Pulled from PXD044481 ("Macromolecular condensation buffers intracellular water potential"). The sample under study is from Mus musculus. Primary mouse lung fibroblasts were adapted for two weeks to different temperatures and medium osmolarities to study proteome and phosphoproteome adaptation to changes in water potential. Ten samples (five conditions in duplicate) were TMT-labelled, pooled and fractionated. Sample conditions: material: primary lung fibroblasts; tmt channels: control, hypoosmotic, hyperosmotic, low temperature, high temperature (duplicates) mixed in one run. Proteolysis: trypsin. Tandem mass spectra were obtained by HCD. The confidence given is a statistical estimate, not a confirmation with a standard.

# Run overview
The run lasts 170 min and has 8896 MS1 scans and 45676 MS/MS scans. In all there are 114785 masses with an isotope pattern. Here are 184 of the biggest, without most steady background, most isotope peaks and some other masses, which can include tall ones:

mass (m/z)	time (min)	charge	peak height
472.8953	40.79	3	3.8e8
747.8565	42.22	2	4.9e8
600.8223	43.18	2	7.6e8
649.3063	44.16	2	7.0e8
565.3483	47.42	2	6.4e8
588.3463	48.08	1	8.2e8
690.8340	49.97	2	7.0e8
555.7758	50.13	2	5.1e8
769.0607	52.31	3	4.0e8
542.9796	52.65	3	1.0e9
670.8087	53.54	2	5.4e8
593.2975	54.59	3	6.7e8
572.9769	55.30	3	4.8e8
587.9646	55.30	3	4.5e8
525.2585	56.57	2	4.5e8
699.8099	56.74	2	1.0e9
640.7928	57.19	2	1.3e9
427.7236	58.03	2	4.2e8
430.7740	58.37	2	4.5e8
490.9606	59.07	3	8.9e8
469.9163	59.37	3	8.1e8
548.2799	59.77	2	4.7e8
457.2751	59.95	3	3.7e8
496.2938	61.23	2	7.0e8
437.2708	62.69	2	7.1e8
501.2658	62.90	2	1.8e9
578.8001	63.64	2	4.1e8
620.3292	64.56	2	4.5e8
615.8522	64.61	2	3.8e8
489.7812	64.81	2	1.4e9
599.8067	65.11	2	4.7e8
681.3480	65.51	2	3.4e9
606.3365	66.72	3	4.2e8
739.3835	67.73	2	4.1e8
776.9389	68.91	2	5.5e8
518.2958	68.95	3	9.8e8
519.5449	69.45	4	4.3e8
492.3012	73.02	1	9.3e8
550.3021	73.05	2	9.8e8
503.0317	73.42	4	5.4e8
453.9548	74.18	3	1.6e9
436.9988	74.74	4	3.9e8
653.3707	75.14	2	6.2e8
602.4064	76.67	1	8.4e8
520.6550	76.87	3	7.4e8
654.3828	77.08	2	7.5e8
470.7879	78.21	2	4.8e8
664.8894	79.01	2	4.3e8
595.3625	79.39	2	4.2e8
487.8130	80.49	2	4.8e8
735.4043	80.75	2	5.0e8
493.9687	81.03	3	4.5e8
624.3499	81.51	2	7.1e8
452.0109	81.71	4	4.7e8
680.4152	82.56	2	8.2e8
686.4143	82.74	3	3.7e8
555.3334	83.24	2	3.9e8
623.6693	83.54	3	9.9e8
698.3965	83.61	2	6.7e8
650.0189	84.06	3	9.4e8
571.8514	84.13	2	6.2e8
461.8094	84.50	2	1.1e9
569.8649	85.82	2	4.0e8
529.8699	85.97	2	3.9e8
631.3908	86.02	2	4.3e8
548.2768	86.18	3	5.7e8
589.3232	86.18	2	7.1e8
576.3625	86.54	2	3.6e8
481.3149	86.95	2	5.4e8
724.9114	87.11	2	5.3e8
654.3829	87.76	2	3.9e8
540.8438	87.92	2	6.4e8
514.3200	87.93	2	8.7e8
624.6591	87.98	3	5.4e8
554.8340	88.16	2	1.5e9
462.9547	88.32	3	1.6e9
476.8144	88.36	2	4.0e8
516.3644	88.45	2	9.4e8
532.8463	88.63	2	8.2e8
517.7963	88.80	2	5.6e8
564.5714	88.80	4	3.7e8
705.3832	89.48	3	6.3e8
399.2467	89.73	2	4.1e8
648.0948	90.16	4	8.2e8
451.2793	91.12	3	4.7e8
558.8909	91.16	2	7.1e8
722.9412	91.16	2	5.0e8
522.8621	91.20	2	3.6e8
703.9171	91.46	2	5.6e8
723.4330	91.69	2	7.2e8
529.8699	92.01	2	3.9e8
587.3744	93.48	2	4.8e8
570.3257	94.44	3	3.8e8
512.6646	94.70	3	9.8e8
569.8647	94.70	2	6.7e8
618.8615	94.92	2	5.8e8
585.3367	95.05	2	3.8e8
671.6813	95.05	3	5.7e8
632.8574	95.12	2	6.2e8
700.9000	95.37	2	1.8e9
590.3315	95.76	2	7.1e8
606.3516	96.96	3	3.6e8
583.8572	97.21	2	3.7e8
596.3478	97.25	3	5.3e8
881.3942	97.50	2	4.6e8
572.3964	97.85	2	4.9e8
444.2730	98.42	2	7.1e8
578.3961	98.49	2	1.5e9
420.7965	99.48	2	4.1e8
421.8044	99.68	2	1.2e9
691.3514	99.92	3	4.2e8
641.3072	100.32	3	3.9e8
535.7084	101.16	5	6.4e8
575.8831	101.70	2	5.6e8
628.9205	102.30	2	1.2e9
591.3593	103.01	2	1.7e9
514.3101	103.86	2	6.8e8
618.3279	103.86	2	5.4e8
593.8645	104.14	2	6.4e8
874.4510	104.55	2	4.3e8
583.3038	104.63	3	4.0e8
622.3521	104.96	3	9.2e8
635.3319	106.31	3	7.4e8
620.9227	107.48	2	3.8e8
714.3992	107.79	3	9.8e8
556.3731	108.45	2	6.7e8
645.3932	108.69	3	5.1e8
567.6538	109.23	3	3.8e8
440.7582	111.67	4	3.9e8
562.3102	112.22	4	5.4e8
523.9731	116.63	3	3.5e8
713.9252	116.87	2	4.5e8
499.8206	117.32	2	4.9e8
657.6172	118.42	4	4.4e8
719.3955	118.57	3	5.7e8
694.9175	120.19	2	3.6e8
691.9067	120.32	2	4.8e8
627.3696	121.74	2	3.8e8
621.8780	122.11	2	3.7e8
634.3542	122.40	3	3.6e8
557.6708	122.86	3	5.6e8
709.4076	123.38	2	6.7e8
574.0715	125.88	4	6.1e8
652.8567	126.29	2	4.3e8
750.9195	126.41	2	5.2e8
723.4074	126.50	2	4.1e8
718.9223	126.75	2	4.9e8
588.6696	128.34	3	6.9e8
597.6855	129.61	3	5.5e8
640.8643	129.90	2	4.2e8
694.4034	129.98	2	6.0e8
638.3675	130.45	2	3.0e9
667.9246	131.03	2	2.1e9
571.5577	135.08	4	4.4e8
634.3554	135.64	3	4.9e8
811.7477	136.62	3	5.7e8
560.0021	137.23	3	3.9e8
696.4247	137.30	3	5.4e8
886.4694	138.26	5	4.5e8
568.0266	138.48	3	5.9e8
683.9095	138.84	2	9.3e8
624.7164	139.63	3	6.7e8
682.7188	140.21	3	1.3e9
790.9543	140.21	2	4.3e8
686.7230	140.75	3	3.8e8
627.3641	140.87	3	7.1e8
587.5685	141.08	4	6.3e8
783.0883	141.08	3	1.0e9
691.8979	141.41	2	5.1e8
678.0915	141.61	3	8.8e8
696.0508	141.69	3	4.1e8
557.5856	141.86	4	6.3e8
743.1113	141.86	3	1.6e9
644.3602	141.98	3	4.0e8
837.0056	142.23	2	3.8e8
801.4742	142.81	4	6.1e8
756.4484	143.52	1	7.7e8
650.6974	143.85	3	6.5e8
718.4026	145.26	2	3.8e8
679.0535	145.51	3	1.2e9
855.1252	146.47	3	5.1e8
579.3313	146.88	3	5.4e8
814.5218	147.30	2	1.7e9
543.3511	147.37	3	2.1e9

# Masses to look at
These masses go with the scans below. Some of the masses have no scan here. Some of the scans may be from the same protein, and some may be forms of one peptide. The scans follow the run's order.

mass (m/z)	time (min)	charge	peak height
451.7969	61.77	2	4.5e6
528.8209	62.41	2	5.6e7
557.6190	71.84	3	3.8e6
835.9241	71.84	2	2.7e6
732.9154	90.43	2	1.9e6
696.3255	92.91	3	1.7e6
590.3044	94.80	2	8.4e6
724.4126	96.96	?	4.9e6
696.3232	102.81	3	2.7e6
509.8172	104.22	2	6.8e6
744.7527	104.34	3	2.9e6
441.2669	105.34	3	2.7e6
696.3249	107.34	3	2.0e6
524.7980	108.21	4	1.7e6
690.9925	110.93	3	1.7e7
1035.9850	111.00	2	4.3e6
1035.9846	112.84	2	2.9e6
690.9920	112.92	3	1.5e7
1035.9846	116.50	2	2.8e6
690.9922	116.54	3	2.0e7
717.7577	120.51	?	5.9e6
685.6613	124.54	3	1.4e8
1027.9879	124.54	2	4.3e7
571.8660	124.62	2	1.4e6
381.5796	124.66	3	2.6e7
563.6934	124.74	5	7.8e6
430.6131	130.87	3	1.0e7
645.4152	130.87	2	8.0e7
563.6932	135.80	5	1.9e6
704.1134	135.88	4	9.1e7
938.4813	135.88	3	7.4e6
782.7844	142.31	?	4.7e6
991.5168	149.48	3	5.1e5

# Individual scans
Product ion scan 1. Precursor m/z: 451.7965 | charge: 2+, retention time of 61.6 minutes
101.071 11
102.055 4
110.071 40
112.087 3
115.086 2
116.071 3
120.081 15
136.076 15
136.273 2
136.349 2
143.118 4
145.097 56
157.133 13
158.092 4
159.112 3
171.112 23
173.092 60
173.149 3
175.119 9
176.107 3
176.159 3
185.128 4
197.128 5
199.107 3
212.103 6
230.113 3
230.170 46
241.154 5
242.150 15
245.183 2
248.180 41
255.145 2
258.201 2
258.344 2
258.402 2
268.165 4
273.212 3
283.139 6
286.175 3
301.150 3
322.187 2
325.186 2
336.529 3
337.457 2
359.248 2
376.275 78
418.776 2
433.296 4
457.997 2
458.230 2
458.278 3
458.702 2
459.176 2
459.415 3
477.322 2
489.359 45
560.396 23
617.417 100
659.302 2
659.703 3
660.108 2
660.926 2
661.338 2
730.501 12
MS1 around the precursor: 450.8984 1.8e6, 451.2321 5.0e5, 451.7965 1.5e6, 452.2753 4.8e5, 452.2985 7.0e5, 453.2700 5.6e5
Proposed sequence: TAIGALK[TMT6plex]
How sure: 0.98
Source protein: 26S proteasome non-ATPase regulatory subunit 13 (Psmd13, Q9WVJ2)
Peak annotations:
int(IG-CO) 143.118
a2 145.097
int(AI-CO) 157.133
int(IG) 171.112
b2 173.092
int(AI) 185.128
whole tag 230.170
int(AIG) 242.150
b3-H2O 268.165
b3 286.175
b4-H2O 325.186
y1-NH3 359.248
y1 376.275
y2 489.359
y3 560.396
y4 617.417
y5 730.501

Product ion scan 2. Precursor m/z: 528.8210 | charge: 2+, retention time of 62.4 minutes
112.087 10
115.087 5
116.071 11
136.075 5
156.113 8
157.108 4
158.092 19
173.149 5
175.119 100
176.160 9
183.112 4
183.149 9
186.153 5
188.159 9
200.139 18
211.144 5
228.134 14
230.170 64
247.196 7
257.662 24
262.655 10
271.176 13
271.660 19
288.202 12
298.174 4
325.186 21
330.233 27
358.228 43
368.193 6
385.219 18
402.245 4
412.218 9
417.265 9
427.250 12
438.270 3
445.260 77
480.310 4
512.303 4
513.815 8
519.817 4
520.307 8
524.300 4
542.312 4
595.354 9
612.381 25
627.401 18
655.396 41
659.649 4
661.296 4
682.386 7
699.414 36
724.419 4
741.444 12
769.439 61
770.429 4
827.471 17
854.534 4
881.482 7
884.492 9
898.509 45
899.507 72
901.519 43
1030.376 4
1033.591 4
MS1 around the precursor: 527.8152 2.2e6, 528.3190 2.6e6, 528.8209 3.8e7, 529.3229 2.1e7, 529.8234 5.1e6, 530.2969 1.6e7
Proposed sequence: [TMT6plex]-QSPINIR
How sure: 0.99
Source protein: Carbonic anhydrase 5B, mitochondrial (Ca5b, Q9QZA0)
Peak annotations:
immonium R-NH3 112.087
y1-H2O 157.108
y1-NH3 158.092
y1 175.119
int(PI-CO) 183.149
int(IN-CO) 200.139
int(PI) 211.144
int(IN) 228.134
whole tag 230.170
y2-NH3 271.176
y2 288.202
int(SPI) 298.174
int(PIN) 325.186
a1 330.233
b1 358.228
y3-NH3 385.219
y3 402.245
int(SPIN) 412.218
a2 417.265
b2-H2O 427.250
int(PINI) 438.270
b2 445.260
precursor-H2O^2 519.817
precursor-NH3^2 520.307
b3-H2O 524.300
b3 542.312
y5-NH3 595.354
y5 612.381
a4 627.401
b4 655.396
y6-NH3 682.386
y6 699.414
a5 741.444
b5 769.439

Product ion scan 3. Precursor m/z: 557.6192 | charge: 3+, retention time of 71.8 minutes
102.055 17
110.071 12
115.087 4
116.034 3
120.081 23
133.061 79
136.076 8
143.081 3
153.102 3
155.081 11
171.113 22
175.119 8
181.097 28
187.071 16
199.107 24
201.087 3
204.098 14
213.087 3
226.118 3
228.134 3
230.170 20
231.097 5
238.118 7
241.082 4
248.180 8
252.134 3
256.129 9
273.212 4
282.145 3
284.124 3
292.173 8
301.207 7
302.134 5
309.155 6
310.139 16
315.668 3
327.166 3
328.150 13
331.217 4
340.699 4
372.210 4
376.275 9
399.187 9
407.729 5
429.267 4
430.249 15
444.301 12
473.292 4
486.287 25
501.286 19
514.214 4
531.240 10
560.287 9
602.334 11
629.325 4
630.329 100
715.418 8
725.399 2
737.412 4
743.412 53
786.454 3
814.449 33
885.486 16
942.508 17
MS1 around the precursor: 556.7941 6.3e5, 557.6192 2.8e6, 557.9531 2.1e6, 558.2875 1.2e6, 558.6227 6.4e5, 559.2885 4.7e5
Proposed sequence: [TMT6plex]-AEAELAAGPTPTEAN
How sure: 0.99
Source protein: Raftlin (Rftn1, Q6A0D4)
Peak annotations:
immonium E 102.055
int(AA-CO) 115.087
y1-NH3 116.034
y1 133.061
int(AA) 143.081
int(GP) 155.081
int(PT-CO) 171.113
int(PT-H2O) 181.097
y2-NH3 187.071
int(PT) 199.107
int(EA) 201.087
y2 204.098
int(TE-H2O) 213.087
int(AGP) 226.118
whole tag 230.170
int(TE) 231.097
int(GPT-H2O) 238.118
int(GPT) 256.129
a1 273.212
int(TEA-H2O) 284.124
b1 301.207
int(TEA) 302.134
int(PTE-H2O) 310.139
int(AGPT) 327.166
int(PTE) 328.150
int(PTEA) 399.187
b2 430.249
a3 473.292
b3 501.286
y5-NH3 514.214
y5 531.240
a4 602.334
b4 630.329
a5 715.418
b5-H2O 725.399
b5 743.412
a6 786.454
b6 814.449
b7 885.486
b8 942.508

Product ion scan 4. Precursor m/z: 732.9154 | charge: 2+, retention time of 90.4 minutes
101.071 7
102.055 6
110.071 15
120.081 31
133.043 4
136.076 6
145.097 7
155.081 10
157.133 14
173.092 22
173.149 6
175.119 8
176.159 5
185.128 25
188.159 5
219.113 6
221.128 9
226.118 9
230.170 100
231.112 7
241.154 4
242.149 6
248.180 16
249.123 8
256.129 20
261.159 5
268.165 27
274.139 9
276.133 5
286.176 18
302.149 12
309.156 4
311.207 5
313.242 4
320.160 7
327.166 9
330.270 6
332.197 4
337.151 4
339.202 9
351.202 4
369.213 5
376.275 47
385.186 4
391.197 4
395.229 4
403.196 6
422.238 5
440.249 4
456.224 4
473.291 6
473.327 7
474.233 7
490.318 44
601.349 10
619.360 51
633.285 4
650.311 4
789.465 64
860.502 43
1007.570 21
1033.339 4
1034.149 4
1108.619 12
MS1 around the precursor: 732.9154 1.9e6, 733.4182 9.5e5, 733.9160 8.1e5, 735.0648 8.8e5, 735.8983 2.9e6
Proposed sequence: LATATFAGIENK[TMT6plex]
How sure: 0.99
Source protein: Electrogenic aspartate/glutamate antiporter SLC25A12, mitochondrial (Slc25a12, Q8BH59)
Peak annotations:
immonium E 102.055
immonium F 120.081
int(AT-CO) 145.097
int(AT-H2O) 155.081
a2 157.133
int(AT) 173.092
b2 185.128
int(FA) 219.113
int(TF-CO) 221.128
whole tag 230.170
int(TF-H2O) 231.112
int(AGI) 242.149
int(TF) 249.123
int(TAT-H2O) 256.129
b3-H2O 268.165
int(TAT) 274.139
int(FAG) 276.133
b3 286.176
int(ATF-H2O) 302.149
int(ATF) 320.160
b4-H2O 339.202
y1 376.275
int(ATFA) 391.197
y6-NH3^2 422.238
b5-H2O 440.249
y2-NH3 473.291
y2 490.318
y3-H2O 601.349
y3 619.360
y5 789.465
y6 860.502
y7 1007.570
y8 1108.619

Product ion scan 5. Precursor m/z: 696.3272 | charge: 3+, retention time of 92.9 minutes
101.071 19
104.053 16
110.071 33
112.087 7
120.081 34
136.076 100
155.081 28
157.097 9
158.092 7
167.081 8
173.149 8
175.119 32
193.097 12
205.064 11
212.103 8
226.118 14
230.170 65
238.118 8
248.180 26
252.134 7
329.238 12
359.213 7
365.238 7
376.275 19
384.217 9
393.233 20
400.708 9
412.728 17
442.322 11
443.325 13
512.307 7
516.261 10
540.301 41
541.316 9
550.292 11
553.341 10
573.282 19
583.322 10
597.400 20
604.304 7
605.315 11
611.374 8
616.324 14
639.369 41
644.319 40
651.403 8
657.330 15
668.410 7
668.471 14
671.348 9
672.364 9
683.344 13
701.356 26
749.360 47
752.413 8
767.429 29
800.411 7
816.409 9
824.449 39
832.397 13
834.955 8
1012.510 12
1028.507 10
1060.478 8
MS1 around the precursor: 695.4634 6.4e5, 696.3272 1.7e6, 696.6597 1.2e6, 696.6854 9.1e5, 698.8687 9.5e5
Proposed sequence: [TMT6plex]-YFVQGM[Oxidation]GYM[Oxidation]PSASMTR
How sure: 0.98
Source protein: Protein NDRG1 (Ndrg1, Q62433)
Peak annotations:
immonium Q 101.071
immonium M 104.053
immonium R-NH3 112.087
immonium F 120.081
immonium Y 136.076
y1-NH3 158.092
y1 175.119
whole tag 230.170
a1 365.238
b1 393.233
a2 512.307
b2 540.301
a3 611.374
b3 639.369
y7 749.360
b4 767.429
b5 824.449
y8-CH4SO 832.397
b7 1028.507

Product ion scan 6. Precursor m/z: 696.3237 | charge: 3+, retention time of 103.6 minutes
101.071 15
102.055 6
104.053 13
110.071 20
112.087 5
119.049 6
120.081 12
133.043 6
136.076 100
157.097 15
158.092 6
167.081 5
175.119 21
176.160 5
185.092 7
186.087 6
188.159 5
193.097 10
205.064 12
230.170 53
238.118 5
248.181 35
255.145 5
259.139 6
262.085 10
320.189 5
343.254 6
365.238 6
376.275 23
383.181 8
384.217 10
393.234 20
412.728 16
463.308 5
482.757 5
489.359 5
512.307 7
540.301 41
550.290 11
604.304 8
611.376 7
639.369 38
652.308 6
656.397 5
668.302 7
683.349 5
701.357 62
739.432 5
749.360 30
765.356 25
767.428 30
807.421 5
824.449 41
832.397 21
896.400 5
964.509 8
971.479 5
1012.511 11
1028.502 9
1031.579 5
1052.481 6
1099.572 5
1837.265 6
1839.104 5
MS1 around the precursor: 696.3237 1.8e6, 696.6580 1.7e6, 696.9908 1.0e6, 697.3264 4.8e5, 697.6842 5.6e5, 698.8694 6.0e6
Same precursor as scan 5, but 11 min later. A modification may sit on another residue here, which would move the fragments between the two sites. The peaks in common include scan 5's b1, b2, b3, b4, b5, b7 and y1.
Proposed sequence: [TMT6plex]-YFVQGM[Oxidation]GYMPSASM[Oxidation]TR
How sure: 0.75
Also possible: [TMT6plex]-YFVQGM[Oxidation]GYM[Oxidation]PSASMTR, probability 0.20
The peaks do not settle the modification site.
Source protein: Protein NDRG1 (Ndrg1, Q62433)
Peak annotations (first sequence):
immonium Q 101.071
immonium M 104.053
immonium R-NH3 112.087
immonium F 120.081
immonium Y 136.076
int(PS-CO) 157.097
y1-NH3 158.092
int(PS-H2O) 167.081
y1 175.119
int(PS) 185.092
int(QG) 186.087
int(GM[Oxidation]) 205.064
whole tag 230.170
y2-NH3 259.139
int(GM[Oxidation]G) 262.085
a1 365.238
y7^2 383.181
b1 393.234
a2 512.307
b2 540.301
y6-CH4SO 604.304
a3 611.376
b3 639.369
y6 668.302
y7-CH4SO 701.357
a4 739.432
y7 765.356
b4 767.428
b5-NH3 807.421
b5 824.449
y8-CH4SO 832.397
y8 896.400
b7-CH4SO 964.509
b6 971.479
b7 1028.502
y10-CH4SO 1052.481

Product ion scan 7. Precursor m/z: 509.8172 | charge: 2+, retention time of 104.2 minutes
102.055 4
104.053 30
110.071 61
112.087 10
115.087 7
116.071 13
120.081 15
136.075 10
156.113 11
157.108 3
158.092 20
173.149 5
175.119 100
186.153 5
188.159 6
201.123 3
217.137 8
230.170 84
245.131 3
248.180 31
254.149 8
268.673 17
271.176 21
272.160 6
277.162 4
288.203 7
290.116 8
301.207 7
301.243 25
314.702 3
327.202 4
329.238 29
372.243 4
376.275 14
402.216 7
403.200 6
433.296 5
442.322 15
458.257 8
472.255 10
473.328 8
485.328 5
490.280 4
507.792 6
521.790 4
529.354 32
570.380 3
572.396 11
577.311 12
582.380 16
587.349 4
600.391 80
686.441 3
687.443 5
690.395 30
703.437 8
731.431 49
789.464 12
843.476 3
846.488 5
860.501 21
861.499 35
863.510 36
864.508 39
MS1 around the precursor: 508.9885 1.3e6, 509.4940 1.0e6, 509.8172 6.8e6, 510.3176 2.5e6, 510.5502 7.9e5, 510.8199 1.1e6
Proposed sequence: [TMT6plex]-VLSAMIR
How sure: 0.99
Source protein: 5-hydroxymethyl-dUMP N-hydrolase (Dnph1, Q80VJ3)
Peak annotations:
immonium M 104.053
immonium R-NH3 112.087
y1-H2O 157.108
y1-NH3 158.092
y1 175.119
int(LS) 201.123
int(MI-CO) 217.137
whole tag 230.170
int(MI) 245.131
int(LSA-H2O) 254.149
y2-NH3 271.176
int(LSA) 272.160
y2 288.203
int(SAM) 290.116
a1 301.243
b1 329.238
y3-NH3 402.216
int(LSAM) 403.200
b2 442.322
y4 490.280
b3 529.354
a4 572.396
y5 577.311
b4-H2O 582.380
b4 600.391
y6 690.395
a5 703.437
b5 731.431

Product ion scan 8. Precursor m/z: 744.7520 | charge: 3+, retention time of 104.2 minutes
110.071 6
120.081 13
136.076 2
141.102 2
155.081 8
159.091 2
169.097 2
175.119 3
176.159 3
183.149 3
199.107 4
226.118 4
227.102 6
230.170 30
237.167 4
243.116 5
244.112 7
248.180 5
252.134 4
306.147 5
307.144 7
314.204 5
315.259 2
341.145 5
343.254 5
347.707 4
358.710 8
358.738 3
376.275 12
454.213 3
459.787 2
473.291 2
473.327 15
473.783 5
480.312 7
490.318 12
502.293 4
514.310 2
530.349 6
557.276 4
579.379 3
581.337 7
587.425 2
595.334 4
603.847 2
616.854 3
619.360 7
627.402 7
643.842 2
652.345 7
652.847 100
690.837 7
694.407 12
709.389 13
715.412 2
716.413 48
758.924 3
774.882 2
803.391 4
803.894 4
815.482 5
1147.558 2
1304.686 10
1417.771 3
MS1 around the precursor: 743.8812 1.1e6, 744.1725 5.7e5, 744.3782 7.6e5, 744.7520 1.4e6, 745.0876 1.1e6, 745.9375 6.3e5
Proposed sequence: [TMT6plex]-K[TMT6plex]ETEGWDIVPENK[TMT6plex]
How sure: 0.99
Source protein: Aspartyl aminopeptidase (Dnpep, Q9Z2W0)
Peak annotations:
immonium W 159.091
int(PE-CO) 199.107
int(PE) 227.102
whole tag 230.170
int(PEN) 341.145
y4^2 358.710
b2^2 358.738
y1 376.275
y2-NH3 473.291
b4^2 473.783
y2 490.318
b5^2 502.293
b1 587.425
b6^2 595.334
y3 619.360
b7^2 652.847
b8^2 709.389
y4 716.413
b9^2 758.924
y5 815.482
b7 1304.686
b8 1417.771

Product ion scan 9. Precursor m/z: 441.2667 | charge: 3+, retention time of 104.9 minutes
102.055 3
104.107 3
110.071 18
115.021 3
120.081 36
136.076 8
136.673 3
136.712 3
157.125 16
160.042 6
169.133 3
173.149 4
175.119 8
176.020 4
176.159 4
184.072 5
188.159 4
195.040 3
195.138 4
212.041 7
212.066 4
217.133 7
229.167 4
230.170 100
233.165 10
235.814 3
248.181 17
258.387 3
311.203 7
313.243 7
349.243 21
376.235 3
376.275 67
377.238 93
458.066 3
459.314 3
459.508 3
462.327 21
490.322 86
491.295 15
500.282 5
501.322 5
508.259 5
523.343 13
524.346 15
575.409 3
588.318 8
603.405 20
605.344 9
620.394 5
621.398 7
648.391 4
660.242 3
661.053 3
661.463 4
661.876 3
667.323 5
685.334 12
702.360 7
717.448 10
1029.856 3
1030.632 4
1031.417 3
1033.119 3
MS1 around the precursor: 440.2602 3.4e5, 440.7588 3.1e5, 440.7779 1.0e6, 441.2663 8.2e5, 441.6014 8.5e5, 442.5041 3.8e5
Proposed sequence: [TMT6plex]-FLLNNDK[TMT6plex]
How sure: 0.90
Source protein: AP-1 complex subunit gamma-1 (Ap1g1, P22892) (or a close relative)
Peak annotations:
immonium F 120.081
whole tag 230.170
a1 349.243
y1 376.275
b1 377.238
a2 462.327
b2 490.322
a3 575.409
y3-NH3 588.318
b3 603.405
y3 605.344
y4-NH3 702.360
b4 717.448

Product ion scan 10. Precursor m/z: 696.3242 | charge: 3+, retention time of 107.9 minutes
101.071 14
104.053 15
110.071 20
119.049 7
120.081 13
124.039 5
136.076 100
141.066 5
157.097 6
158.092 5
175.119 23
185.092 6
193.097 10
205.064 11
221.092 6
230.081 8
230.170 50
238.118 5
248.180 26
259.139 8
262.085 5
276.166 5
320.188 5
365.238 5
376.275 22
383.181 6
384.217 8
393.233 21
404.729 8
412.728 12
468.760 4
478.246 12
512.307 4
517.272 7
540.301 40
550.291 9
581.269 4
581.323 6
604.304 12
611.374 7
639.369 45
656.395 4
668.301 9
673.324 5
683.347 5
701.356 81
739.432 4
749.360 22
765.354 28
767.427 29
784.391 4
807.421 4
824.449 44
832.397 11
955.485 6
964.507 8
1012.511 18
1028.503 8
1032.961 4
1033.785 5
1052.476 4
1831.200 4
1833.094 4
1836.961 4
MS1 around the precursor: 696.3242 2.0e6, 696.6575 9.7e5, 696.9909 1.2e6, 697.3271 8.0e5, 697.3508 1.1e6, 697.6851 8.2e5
Same precursor as scan 5, but 15 min later. A modification may sit on another residue here, which would move the fragments between the two sites. The peaks in common include that scan's b1, b2, b3, b4, b5 and y1.
Proposed sequence: [TMT6plex]-YFVQGMGYM[Oxidation]PSASM[Oxidation]TR
How sure: 0.99
Source protein: Protein NDRG1 (Ndrg1, Q62433)
Peak annotations:
immonium Q 101.071
immonium M 104.053
immonium F 120.081
immonium Y 136.076
int(PS-CO) 157.097
y1-NH3 158.092
y1 175.119
int(PS) 185.092
int(GY-CO) 193.097
int(GY) 221.092
whole tag 230.170
y2-NH3 259.139
y2 276.166
a1 365.238
y7^2 383.181
b1 393.233
a2 512.307
y5-CH4SO 517.272
b2 540.301
y5 581.269
y6-CH4SO 604.304
a3 611.374
b3 639.369
y6 668.301
y7-CH4SO 701.356
a4 739.432
y7 765.354
b4 767.427
b5-NH3 807.421
b5 824.449
b6 955.485
b7 1012.511

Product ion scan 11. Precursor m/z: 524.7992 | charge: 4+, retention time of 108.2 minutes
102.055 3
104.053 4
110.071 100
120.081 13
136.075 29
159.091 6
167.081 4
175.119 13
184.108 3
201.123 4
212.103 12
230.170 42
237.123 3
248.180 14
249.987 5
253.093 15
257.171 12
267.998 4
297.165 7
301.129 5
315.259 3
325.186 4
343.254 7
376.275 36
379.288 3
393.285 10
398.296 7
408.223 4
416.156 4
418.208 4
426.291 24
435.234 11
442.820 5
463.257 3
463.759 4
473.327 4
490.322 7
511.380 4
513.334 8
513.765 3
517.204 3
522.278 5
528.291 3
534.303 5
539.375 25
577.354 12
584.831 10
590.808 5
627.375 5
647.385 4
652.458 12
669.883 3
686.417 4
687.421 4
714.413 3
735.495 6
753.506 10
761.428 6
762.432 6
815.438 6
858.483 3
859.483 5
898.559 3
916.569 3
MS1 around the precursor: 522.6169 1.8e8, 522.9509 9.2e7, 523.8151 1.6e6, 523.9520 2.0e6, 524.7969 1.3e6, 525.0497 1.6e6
Proposed sequence: [TMT6plex]-PVILTYHDIGMNHK[TMT6plex]
How sure: 0.99
Source protein: Protein NDRG1 (Ndrg1, Q62433)
Peak annotations:
immonium M 104.053
immonium H 110.071
immonium Y 136.075
whole tag 230.170
int(HD) 253.093
y2^2 257.171
int(YH) 301.129
y1 376.275
a2 398.296
y5^2 408.223
int(YHD) 416.156
b2 426.291
a3 511.380
y2 513.334
y7-NH3^2 513.765
int(TYHD) 517.204
y7^2 522.278
b3 539.375
b8^2 584.831
y8^2 590.808
y3 627.375
b4 652.458
b10^2 669.883
b5-H2O 735.495
b5 753.506
y5 815.438
b6-H2O 898.559
b6 916.569

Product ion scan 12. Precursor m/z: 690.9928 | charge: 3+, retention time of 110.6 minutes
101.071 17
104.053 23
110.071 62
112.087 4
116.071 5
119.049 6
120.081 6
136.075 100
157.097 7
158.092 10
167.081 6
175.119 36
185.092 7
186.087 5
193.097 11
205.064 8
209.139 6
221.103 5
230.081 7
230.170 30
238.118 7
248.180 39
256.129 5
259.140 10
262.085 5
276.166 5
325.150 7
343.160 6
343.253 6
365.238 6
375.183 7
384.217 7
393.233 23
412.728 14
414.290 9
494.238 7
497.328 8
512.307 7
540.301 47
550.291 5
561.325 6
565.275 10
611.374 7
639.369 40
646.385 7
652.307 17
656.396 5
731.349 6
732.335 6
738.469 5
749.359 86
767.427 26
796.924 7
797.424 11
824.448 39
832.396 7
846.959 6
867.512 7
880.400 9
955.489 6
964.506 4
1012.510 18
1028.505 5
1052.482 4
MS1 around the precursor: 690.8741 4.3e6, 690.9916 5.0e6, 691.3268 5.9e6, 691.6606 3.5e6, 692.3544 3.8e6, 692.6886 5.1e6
Relative to scan 10, this peptide measures about 15.99 Da lighter. The peaks in common include that scan's b2, b3, b4, b5, b6, b7, y1 and y2. Shifted by that mass, divided by the ion's charge: scan 10's y5 to 565.275, y6 to 652.307, y7 to 749.359, y7^2 to 375.183.
Proposed sequence: [TMT6plex]-YFVQGMGYM[Oxidation]PSASMTR
How sure: 0.70
Also possible: [TMT6plex]-YFVQGM[Oxidation]GYMPSASMTR, probability 0.25
The peaks do not settle the modification site.
Source protein: Protein NDRG1 (Ndrg1, Q62433)
Peak annotations (first sequence):
immonium Q 101.071
immonium M 104.053
immonium R-NH3 112.087
immonium F 120.081
immonium Y 136.075
int(PS-CO) 157.097
y1-NH3 158.092
int(PS-H2O) 167.081
y1 175.119
int(PS) 185.092
int(QG) 186.087
whole tag 230.170
int(PSA-H2O) 238.118
int(PSA) 256.129
y2-NH3 259.140
y2 276.166
int(PSAS) 343.160
a1 365.238
y7^2 375.183
b1 393.233
y4 494.238
a2 512.307
b2 540.301
y5 565.275
a3 611.374
b3 639.369
y6 652.307
y7-H2O 731.349
y7-NH3 732.335
y7 749.359
b4 767.427
b5 824.448
y8-CH4SO 832.396
b6 955.489
b7 1012.510
y10-CH4SO 1052.482

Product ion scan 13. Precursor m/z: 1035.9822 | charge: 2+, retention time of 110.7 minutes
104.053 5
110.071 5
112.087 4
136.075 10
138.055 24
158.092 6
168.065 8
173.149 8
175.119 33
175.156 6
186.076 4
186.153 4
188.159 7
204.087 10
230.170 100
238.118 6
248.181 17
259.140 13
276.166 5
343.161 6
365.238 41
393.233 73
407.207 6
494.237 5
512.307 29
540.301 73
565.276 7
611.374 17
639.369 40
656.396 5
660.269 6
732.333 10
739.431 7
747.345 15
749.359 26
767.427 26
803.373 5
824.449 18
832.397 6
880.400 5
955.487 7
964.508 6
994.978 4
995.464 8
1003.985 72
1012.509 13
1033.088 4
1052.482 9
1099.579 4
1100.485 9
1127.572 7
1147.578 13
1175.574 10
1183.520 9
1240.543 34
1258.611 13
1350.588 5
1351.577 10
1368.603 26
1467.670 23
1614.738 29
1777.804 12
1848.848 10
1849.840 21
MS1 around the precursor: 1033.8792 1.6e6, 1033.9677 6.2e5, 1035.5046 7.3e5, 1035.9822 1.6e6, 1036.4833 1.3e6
Against scan 10, the neutral mass is about 16.00 Da lighter. Recurring here: scan 10's b2, b3, b4, b5, b6, b7, y1 and y2. Moved by the same mass: that scan's y5 to 565.276, y7 to 749.359.
Proposed sequence: [TMT6plex]-YFVQGMGYM[Oxidation]PSASMTR
How sure: 0.95
Source protein: Protein NDRG1 (Ndrg1, Q62433)
Peak annotations:
immonium M 104.053
immonium R-NH3 112.087
immonium Y 136.075
y1-NH3 158.092
y1 175.119
whole tag 230.170
y2-NH3 259.140
y2 276.166
int(PSAS) 343.161
a1 365.238
b1 393.233
y3 407.207
y4 494.237
a2 512.307
b2 540.301
y5 565.276
a3 611.374
b3 639.369
y7-NH3 732.333
a4 739.431
y7 749.359
b4 767.427
b5 824.449
y8-CH4SO 832.397
b6 955.487
y9-CH4SO 995.464
precursor-CH4SO^2 1003.985
b7 1012.509
y10-CH4SO 1052.482
a8 1147.578
b8 1175.574
y11-CH4SO 1183.520
y12-CH4SO 1240.543
b9-CH4SO 1258.611
y13-CH4SO 1368.603
y14-CH4SO 1467.670
y15-CH4SO 1614.738
b14-H2O 1777.804

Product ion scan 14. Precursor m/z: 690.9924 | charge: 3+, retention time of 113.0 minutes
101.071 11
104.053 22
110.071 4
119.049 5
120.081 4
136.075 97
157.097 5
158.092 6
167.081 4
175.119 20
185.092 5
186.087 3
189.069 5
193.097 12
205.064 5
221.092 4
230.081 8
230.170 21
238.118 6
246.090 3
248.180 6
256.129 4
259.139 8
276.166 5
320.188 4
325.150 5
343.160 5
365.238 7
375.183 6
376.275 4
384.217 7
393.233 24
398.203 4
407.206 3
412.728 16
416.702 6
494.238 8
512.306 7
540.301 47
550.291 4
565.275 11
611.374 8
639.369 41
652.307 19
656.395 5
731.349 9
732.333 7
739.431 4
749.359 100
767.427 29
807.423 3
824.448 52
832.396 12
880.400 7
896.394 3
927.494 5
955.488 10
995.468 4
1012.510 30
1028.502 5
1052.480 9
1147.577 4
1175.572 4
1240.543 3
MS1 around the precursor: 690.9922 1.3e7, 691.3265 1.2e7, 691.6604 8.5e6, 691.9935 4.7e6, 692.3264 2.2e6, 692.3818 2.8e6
Same neutral mass as scan 13, at another charge, but 2 min later. Recurring here: scan 13's b7, b8, y1, y2, y3, y4, y5 and y7.
Proposed sequence: [TMT6plex]-YFVQGMGYM[Oxidation]PSASMTR
How sure: 0.99
Source protein: Protein NDRG1 (Ndrg1, Q62433)
Peak annotations:
immonium Q 101.071
immonium M 104.053
immonium F 120.081
immonium Y 136.075
int(PS-CO) 157.097
y1-NH3 158.092
int(PS-H2O) 167.081
y1 175.119
int(PS) 185.092
int(QG) 186.087
int(GM) 189.069
int(GY-CO) 193.097
int(GY) 221.092
whole tag 230.170
int(PSA-H2O) 238.118
int(GMG) 246.090
int(PSA) 256.129
y2-NH3 259.139
y2 276.166
int(PSAS) 343.160
a1 365.238
y7^2 375.183
b1 393.233
y3 407.206
y4 494.238
a2 512.306
b2 540.301
y5 565.275
a3 611.374
b3 639.369
y6 652.307
y7-H2O 731.349
y7-NH3 732.333
a4 739.431
y7 749.359
b4 767.427
b5-NH3 807.423
b5 824.448
y8-CH4SO 832.396
y8 896.394
a6 927.494
b6 955.488
b7 1012.510
y10-CH4SO 1052.480
a8 1147.577
b8 1175.572
y12-CH4SO 1240.543

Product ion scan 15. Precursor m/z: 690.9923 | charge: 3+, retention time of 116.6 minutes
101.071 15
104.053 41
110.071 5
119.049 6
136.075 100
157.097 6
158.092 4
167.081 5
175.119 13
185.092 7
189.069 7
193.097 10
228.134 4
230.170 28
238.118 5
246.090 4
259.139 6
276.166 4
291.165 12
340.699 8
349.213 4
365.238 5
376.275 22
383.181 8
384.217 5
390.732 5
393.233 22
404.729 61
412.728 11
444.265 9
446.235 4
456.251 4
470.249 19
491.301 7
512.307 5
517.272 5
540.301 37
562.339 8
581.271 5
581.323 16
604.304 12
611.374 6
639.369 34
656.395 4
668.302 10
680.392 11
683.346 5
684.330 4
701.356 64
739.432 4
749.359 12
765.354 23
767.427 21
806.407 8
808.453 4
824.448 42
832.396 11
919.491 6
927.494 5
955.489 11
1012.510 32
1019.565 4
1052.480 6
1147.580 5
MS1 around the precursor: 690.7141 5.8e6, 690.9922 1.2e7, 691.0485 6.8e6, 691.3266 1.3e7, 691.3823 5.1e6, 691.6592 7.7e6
The same precursor as scan 14, but 4 min later. A modification may sit on another residue here, which would move the fragments between the two sites. Recurring here: scan 14's b2, b3, b4, b5, b6, b7, y1 and y2.
Proposed sequence: [TMT6plex]-YFVQGMGYMPSASM[Oxidation]TR
How sure: 0.99
Source protein: Protein NDRG1 (Ndrg1, Q62433)
Peak annotations:
immonium Q 101.071
immonium M 104.053
immonium Y 136.075
int(PS-CO) 157.097
y1-NH3 158.092
int(PS-H2O) 167.081
y1 175.119
int(PS) 185.092
int(GM) 189.069
int(VQ) 228.134
whole tag 230.170
int(GMG) 246.090
y2-NH3 259.139
y2 276.166
a1 365.238
y7^2 383.181
b1 393.233
y4-CH4SO 446.235
a2 512.307
y5-CH4SO 517.272
b2 540.301
y5 581.271
y6-CH4SO 604.304
a3 611.374
b3 639.369
y6 668.302
y7-CH4SO 701.356
a4 739.432
y7 765.354
b4 767.427
b5 824.448
y8-CH4SO 832.396
a6 927.494
b6 955.489
b7 1012.510
y10-CH4SO 1052.480

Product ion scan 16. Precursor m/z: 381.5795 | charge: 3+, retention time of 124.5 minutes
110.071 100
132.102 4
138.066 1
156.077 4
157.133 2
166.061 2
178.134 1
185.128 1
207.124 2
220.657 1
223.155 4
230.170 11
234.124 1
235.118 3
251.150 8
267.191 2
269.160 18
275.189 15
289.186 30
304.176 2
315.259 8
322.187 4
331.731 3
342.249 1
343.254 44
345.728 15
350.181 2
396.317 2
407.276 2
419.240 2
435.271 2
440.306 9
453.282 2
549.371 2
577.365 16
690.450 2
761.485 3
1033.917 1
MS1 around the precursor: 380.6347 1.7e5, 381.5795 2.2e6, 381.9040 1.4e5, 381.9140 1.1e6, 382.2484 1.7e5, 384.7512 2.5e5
Proposed sequence: [TMT6plex]-IPHLAIHL
How sure: 0.99
Source protein: Aspartyl aminopeptidase (Dnpep, Q9Z2W0)
Peak annotations:
immonium H 110.071
y1 132.102
int(LA-CO) 157.133
int(LA) 185.128
int(PH-CO) 207.124
whole tag 230.170
int(PH) 235.118
y2-H2O 251.150
y2 269.160
b3^2 289.186
a1 315.259
int(HLA) 322.187
b1 343.254
b4^2 345.728
int(PHLA) 419.240
y4-H2O 435.271
b2 440.306
y4 453.282
a3 549.371
b3 577.365
b4 690.450
b5 761.485

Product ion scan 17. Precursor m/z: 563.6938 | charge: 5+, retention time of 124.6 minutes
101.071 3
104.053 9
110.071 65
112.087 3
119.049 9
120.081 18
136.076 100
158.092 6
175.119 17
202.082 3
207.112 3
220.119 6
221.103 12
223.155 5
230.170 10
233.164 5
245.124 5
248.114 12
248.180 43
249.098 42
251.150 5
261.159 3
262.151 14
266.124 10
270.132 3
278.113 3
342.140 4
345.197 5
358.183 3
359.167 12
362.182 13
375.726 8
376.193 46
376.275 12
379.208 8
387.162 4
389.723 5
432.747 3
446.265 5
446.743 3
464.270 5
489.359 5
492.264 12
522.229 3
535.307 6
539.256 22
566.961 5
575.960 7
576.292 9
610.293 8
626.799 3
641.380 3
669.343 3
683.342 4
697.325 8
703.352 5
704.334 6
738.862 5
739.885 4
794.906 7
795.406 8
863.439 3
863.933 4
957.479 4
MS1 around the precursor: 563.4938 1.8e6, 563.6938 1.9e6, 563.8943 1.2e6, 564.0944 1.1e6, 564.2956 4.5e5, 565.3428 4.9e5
Proposed sequence: [TMT6plex]-QHILNDMNPSNLHLFISAYNSR with an M+1 precursor
How sure: 0.85
Source protein: Protein NDRG1 (Ndrg1, Q62433)
Peak annotations:
immonium Q 101.071
immonium M 104.053
immonium H 110.071
immonium R-NH3 112.087
immonium F 120.081
immonium Y 136.076
y1-NH3 158.092
y1 175.119
int(SN) 202.082
int(HI-CO) 223.155
whole tag 230.170
int(LF-CO) 233.164
y2-NH3 245.124
int(HI) 251.150
int(LF) 261.159
y2 262.151
y4^2 270.132
int(YN) 278.113
y3-H2O 358.183
y3-NH3 359.167
y3 376.193
y4-NH3 522.229
y4 539.256
y5 610.293
y6 697.325
b11-NH3^2 738.862
b12-H2O^2 794.906
b12-NH3^2 795.406
b13-H2O^2 863.439
b13-NH3^2 863.933
y8 957.479

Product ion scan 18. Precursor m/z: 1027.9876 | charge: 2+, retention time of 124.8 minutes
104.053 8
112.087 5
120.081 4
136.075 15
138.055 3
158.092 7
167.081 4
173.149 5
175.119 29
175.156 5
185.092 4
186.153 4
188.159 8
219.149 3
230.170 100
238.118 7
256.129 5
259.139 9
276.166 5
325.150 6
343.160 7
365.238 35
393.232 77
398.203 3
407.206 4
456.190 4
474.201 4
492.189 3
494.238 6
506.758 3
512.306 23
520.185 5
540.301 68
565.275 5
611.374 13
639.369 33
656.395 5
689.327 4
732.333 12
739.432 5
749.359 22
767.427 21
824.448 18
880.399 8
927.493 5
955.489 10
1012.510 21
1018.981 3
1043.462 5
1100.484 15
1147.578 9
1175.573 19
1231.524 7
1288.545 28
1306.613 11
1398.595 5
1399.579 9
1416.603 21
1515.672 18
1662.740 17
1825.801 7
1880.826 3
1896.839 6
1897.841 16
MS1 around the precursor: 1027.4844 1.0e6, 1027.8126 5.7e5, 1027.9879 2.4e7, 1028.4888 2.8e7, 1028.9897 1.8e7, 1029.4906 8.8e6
Relative to scan 13, the neutral mass is about 15.99 Da lighter. The peaks in common include scan 13's b7, b8, y1, y2, y3, y4, y5 and y7.
Proposed sequence: [TMT6plex]-YFVQGMGYMPSASMTR
How sure: 0.99
Source protein: Protein NDRG1 (Ndrg1, Q62433)
Peak annotations:
immonium M 104.053
immonium R-NH3 112.087
immonium F 120.081
immonium Y 136.075
y1-NH3 158.092
int(PS-H2O) 167.081
y1 175.119
int(PS) 185.092
whole tag 230.170
int(PSA-H2O) 238.118
int(PSA) 256.129
y2-NH3 259.139
y2 276.166
int(PSAS) 343.160
a1 365.238
b1 393.232
y3 407.206
int(PSASM) 474.201
y4 494.238
a2 512.306
b2 540.301
y5 565.275
a3 611.374
b3 639.369
y7-NH3 732.333
a4 739.432
y7 749.359
b4 767.427
b5 824.448
y8 880.399
a6 927.493
b6 955.489
b7 1012.510
precursor-H2O^2 1018.981
y9 1043.462
y10 1100.484
a8 1147.578
b8 1175.573
y11 1231.524
y12 1288.545
b9 1306.613
y13-H2O 1398.595
y13-NH3 1399.579
y13 1416.603
y14 1515.672
y15 1662.740

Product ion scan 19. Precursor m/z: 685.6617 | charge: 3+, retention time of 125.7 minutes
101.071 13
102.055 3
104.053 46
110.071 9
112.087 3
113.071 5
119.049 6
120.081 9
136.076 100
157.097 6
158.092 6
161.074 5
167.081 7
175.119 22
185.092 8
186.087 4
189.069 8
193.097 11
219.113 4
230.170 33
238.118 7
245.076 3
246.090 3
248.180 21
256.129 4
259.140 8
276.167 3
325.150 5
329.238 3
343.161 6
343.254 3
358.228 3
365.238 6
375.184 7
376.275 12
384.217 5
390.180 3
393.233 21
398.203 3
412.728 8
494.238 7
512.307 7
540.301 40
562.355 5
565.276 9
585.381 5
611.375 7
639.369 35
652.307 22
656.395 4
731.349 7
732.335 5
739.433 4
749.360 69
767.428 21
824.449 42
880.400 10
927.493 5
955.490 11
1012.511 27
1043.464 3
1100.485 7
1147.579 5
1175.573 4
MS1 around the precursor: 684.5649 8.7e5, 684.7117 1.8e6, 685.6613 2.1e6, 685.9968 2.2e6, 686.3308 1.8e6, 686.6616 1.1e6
Same neutral mass as scan 18, at another charge. Shared peaks include scan 18's y1, y2, y4, y5, y7, y8, y9 and y10.
Proposed sequence: [TMT6plex]-YFVQGMGYMPSASMTR
How sure: 0.99
Source protein: Protein NDRG1 (Ndrg1, Q62433)
Peak annotations:
immonium Q 101.071
immonium M 104.053
immonium R-NH3 112.087
immonium F 120.081
immonium Y 136.076
int(PS-CO) 157.097
y1-NH3 158.092
int(GM-CO) 161.074
int(PS-H2O) 167.081
y1 175.119
int(PS) 185.092
int(QG) 186.087
int(GM) 189.069
whole tag 230.170
int(PSA-H2O) 238.118
int(GMG) 246.090
int(PSA) 256.129
y2-NH3 259.140
y2 276.167
int(PSAS) 343.161
a1 365.238
y7^2 375.184
y3-NH3 390.180
b1 393.233
y4 494.238
a2 512.307
b2 540.301
y5 565.276
a3 611.375
b3 639.369
y6 652.307
y7-H2O 731.349
y7-NH3 732.335
a4 739.433
y7 749.360
b4 767.428
b5 824.449
y8 880.400
a6 927.493
b6 955.490
b7 1012.511
y9 1043.464
y10 1100.485
a8 1147.579
b8 1175.573

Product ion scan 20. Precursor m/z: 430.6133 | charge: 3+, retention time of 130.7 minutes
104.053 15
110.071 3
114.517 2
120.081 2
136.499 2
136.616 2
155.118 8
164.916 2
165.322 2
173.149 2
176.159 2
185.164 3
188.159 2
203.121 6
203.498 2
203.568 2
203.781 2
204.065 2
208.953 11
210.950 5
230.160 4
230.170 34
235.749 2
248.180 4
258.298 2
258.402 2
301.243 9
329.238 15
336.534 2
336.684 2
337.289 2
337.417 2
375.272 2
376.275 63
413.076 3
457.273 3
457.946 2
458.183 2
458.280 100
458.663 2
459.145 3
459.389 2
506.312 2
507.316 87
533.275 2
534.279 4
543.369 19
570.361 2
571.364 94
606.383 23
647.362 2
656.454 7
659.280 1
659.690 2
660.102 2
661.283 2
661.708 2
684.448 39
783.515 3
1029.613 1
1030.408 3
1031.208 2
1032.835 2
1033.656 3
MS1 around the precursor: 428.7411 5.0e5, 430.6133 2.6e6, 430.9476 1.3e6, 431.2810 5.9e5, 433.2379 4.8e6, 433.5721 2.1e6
Proposed sequence: [TMT6plex]-VELLVMK[TMT6plex]
How sure: 0.99
Source protein: 26S proteasome non-ATPase regulatory subunit 13 (Psmd13, Q9WVJ2)
Peak annotations:
immonium M 104.053
whole tag 230.170
a1 301.243
b1 329.238
y1 376.275
b2 458.280
y2 507.316
a3 543.369
b3 571.364
y3 606.383
a4 656.454
b4 684.448
b5 783.515

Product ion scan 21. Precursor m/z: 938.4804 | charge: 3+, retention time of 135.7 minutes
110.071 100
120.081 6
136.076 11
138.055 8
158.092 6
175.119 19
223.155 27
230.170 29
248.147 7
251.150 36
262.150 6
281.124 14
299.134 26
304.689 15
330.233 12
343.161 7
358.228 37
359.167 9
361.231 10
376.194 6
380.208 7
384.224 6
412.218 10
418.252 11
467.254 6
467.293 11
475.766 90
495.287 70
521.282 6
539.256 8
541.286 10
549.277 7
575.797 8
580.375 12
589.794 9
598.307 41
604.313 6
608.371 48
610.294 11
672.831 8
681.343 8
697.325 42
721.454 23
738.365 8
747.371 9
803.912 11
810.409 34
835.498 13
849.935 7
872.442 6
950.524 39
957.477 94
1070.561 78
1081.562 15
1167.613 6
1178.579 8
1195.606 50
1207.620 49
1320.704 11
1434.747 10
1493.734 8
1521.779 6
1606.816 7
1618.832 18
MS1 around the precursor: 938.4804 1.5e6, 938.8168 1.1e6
Proposed sequence: [TMT6plex]-QHILNDMNPSNLHLFISAYNSR
How sure: 0.99
Source protein: Protein NDRG1 (Ndrg1, Q62433)
Peak annotations:
immonium H 110.071
immonium F 120.081
immonium Y 136.076
y1-NH3 158.092
y1 175.119
int(HI-CO) 223.155
whole tag 230.170
b2^2 248.147
int(HI) 251.150
y2 262.150
int(NPS-H2O) 281.124
int(NPS) 299.134
b3^2 304.689
a1 330.233
int(LND) 343.161
b1 358.228
y3-NH3 359.167
b4^2 361.231
y3 376.194
int(PSNL) 412.218
b5^2 418.252
b6-NH3^2 467.254
a2 467.293
b6^2 475.766
b2 495.287
y4 539.256
b7^2 541.286
int(PSNLH) 549.277
a3 580.375
b8-NH3^2 589.794
b8^2 598.307
y10^2 604.313
b3 608.371
y5 610.294
b10-H2O^2 681.343
y6 697.325
b4 721.454
b11-H2O^2 738.365
b11^2 747.371
b12^2 803.912
y7 810.409
b5 835.498
b13^2 872.442
b6 950.524
y8 957.477
y9 1070.561
b7 1081.562
a8 1167.613
b8-NH3 1178.579
b8 1195.606
y10 1207.620
y11 1320.704
y12 1434.747
b11 1493.734
y13 1521.779
b12 1606.816
y14 1618.832

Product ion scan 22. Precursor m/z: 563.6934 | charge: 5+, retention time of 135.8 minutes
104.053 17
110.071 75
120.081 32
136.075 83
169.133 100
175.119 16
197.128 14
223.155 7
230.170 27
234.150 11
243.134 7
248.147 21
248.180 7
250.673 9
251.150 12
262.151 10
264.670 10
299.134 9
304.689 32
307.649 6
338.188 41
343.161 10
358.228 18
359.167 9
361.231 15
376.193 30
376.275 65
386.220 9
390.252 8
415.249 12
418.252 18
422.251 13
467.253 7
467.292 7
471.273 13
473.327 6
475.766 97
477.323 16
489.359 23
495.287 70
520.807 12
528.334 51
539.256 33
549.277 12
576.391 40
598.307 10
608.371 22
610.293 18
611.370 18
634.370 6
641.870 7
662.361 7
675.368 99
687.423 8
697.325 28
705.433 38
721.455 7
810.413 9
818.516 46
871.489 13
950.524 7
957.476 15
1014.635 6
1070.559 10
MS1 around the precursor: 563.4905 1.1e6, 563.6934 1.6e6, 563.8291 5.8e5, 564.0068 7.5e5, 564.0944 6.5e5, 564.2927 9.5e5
Proposed sequence: [TMT6plex]-QHILNDMNPSNLHLFISAYNSR with an M+1 precursor
How sure: 0.98
Source protein: Protein NDRG1 (Ndrg1, Q62433)
Peak annotations:
immonium M 104.053
immonium H 110.071
immonium F 120.081
immonium Y 136.075
y1 175.119
int(HI-CO) 223.155
whole tag 230.170
b2^2 248.147
int(HI) 251.150
y2 262.151
int(NPS) 299.134
b3^2 304.689
int(LND) 343.161
b1 358.228
y3-NH3 359.167
b4^2 361.231
y3 376.193
b5^2 418.252
b6-NH3^2 467.253
a2 467.292
b6^2 475.766
b2 495.287
y4 539.256
int(PSNLH) 549.277
b8^2 598.307
b3 608.371
y5 610.293
int(PSNLHL) 662.361
y6 697.325
b4 721.455
y7 810.413
b6 950.524
y8 957.476
y9 1070.559

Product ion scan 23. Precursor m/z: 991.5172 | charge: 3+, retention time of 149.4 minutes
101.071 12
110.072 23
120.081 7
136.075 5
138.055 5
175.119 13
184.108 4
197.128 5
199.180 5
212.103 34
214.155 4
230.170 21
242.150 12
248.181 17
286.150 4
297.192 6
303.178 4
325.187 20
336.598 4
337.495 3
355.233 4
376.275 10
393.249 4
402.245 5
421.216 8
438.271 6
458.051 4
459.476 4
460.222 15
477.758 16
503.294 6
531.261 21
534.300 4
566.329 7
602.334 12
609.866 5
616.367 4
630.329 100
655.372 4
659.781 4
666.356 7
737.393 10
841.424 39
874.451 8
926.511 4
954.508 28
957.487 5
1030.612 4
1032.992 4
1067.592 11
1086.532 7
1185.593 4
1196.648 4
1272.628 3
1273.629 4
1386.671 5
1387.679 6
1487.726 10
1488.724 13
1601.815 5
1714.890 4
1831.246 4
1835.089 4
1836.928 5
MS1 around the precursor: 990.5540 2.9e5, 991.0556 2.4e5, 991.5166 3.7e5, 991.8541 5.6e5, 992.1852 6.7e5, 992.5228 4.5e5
Proposed sequence: [TMT6plex]-DDAVPNLIQLITNSVEM[Oxidation]HAYTVQR
How sure: 0.99
Source protein: AP-1 complex subunit gamma-1 (Ap1g1, P22892)
Peak annotations:
immonium Q 101.071
immonium H 110.072
immonium Y 136.075
y1 175.119
int(PN-CO) 184.108
int(VP) 197.128
int(PN) 212.103
int(IQ-CO) 214.155
whole tag 230.170
int(IQ) 242.150
y2-NH3 286.150
y2 303.178
int(PNL) 325.187
int(LIQ) 355.233
y3 402.245
int(PNLI) 438.271
b2 460.222
y4 503.294
b3 531.261
int(PNLIQ) 566.329
a4 602.334
b4 630.329
y5 666.356
y6 737.393
b6 841.424
y7 874.451
a7 926.511
b7 954.508
y8-CH4SO 957.487
b8 1067.592
y9-CH4SO 1086.532
y10-CH4SO 1185.593
y11-CH4SO 1272.628
y11-CH4SO iso1 1273.629
y12-CH4SO 1386.671
y12-CH4SO iso1 1387.679
y13-CH4SO 1487.726
y13-CH4SO iso1 1488.724

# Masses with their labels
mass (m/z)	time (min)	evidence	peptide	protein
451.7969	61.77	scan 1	TAIGALK[TMT6plex]	Psmd13
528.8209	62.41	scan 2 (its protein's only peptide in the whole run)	[TMT6plex]-QSPINIR	Ca5b (rests on one peptide)
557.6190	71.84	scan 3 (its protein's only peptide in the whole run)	[TMT6plex]-AEAELAAGPTPTEAN	Rftn1 (rests on one peptide)
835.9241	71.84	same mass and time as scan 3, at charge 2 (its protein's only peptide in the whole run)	[TMT6plex]-AEAELAAGPTPTEAN	Rftn1 (rests on one peptide)
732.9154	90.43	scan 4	LATATFAGIENK[TMT6plex]	Slc25a12
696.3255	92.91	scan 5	[TMT6plex]-YFVQGM[Oxidation]GYM[Oxidation]PSASMTR	Ndrg1
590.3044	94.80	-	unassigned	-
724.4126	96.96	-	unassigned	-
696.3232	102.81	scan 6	[TMT6plex]-YFVQGM[Oxidation]GYMPSASM[Oxidation]TR (site uncertain)	Ndrg1
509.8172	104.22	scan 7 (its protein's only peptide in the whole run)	[TMT6plex]-VLSAMIR	Dnph1 (rests on one peptide)
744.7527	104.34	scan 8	[TMT6plex]-K[TMT6plex]ETEGWDIVPENK[TMT6plex]	Dnpep
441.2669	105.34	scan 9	[TMT6plex]-FLLNNDK[TMT6plex]	Ap1g1 (or a close relative)
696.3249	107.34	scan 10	[TMT6plex]-YFVQGMGYM[Oxidation]PSASM[Oxidation]TR	Ndrg1
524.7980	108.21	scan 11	[TMT6plex]-PVILTYHDIGMNHK[TMT6plex]	Ndrg1
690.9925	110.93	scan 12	[TMT6plex]-YFVQGMGYM[Oxidation]PSASMTR (site uncertain)	Ndrg1
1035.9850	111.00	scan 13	[TMT6plex]-YFVQGMGYM[Oxidation]PSASMTR	Ndrg1
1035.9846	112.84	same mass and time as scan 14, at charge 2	[TMT6plex]-YFVQGMGYM[Oxidation]PSASMTR	Ndrg1
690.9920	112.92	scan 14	[TMT6plex]-YFVQGMGYM[Oxidation]PSASMTR	Ndrg1
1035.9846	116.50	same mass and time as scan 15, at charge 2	[TMT6plex]-YFVQGMGYMPSASM[Oxidation]TR	Ndrg1
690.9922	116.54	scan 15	[TMT6plex]-YFVQGMGYMPSASM[Oxidation]TR	Ndrg1
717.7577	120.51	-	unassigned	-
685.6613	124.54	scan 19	[TMT6plex]-YFVQGMGYMPSASMTR	Ndrg1
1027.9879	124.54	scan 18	[TMT6plex]-YFVQGMGYMPSASMTR	Ndrg1
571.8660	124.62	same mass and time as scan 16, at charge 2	[TMT6plex]-IPHLAIHL	Dnpep
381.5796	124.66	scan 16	[TMT6plex]-IPHLAIHL	Dnpep
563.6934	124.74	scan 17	[TMT6plex]-QHILNDMNPSNLHLFISAYNSR with an M+1 precursor	Ndrg1
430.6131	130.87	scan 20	[TMT6plex]-VELLVMK[TMT6plex]	Psmd13
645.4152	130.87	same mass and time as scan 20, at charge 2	[TMT6plex]-VELLVMK[TMT6plex]	Psmd13
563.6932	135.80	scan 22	[TMT6plex]-QHILNDMNPSNLHLFISAYNSR with an M+1 precursor	Ndrg1
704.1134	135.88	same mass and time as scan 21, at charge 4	[TMT6plex]-QHILNDMNPSNLHLFISAYNSR	Ndrg1
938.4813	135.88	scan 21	[TMT6plex]-QHILNDMNPSNLHLFISAYNSR	Ndrg1
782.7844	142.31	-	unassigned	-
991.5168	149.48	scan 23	[TMT6plex]-DDAVPNLIQLITNSVEM[Oxidation]HAYTVQR	Ap1g1

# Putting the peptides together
- Scans 1 and 20: 2 peptides of 26S proteasome non-ATPase regulatory subunit 13 (Psmd13, Q9WVJ2). These scans cover residues 116-122 and 307-313 of its 376 residues.
- Scans 5, 6, 10, 11, 12, 13, 14, 15, 17, 18, 19, 21 and 22: 3 peptides of Protein NDRG1 (Ndrg1, Q62433). These scans cover residues 57-70, 213-234 and 307-322 of its 394 residues.
- Scans 8 and 16: 2 peptides of Aspartyl aminopeptidase (Dnpep, Q9Z2W0). These scans cover residues 49-61 and 162-169 of its 473 residues.
- Scans 9 and 23: 2 peptides of AP-1 complex subunit gamma-1 (Ap1g1, P22892). These scans cover residues 316-322 and 435-458 of its 822 residues. 1 of the peptides could also come from a close relative.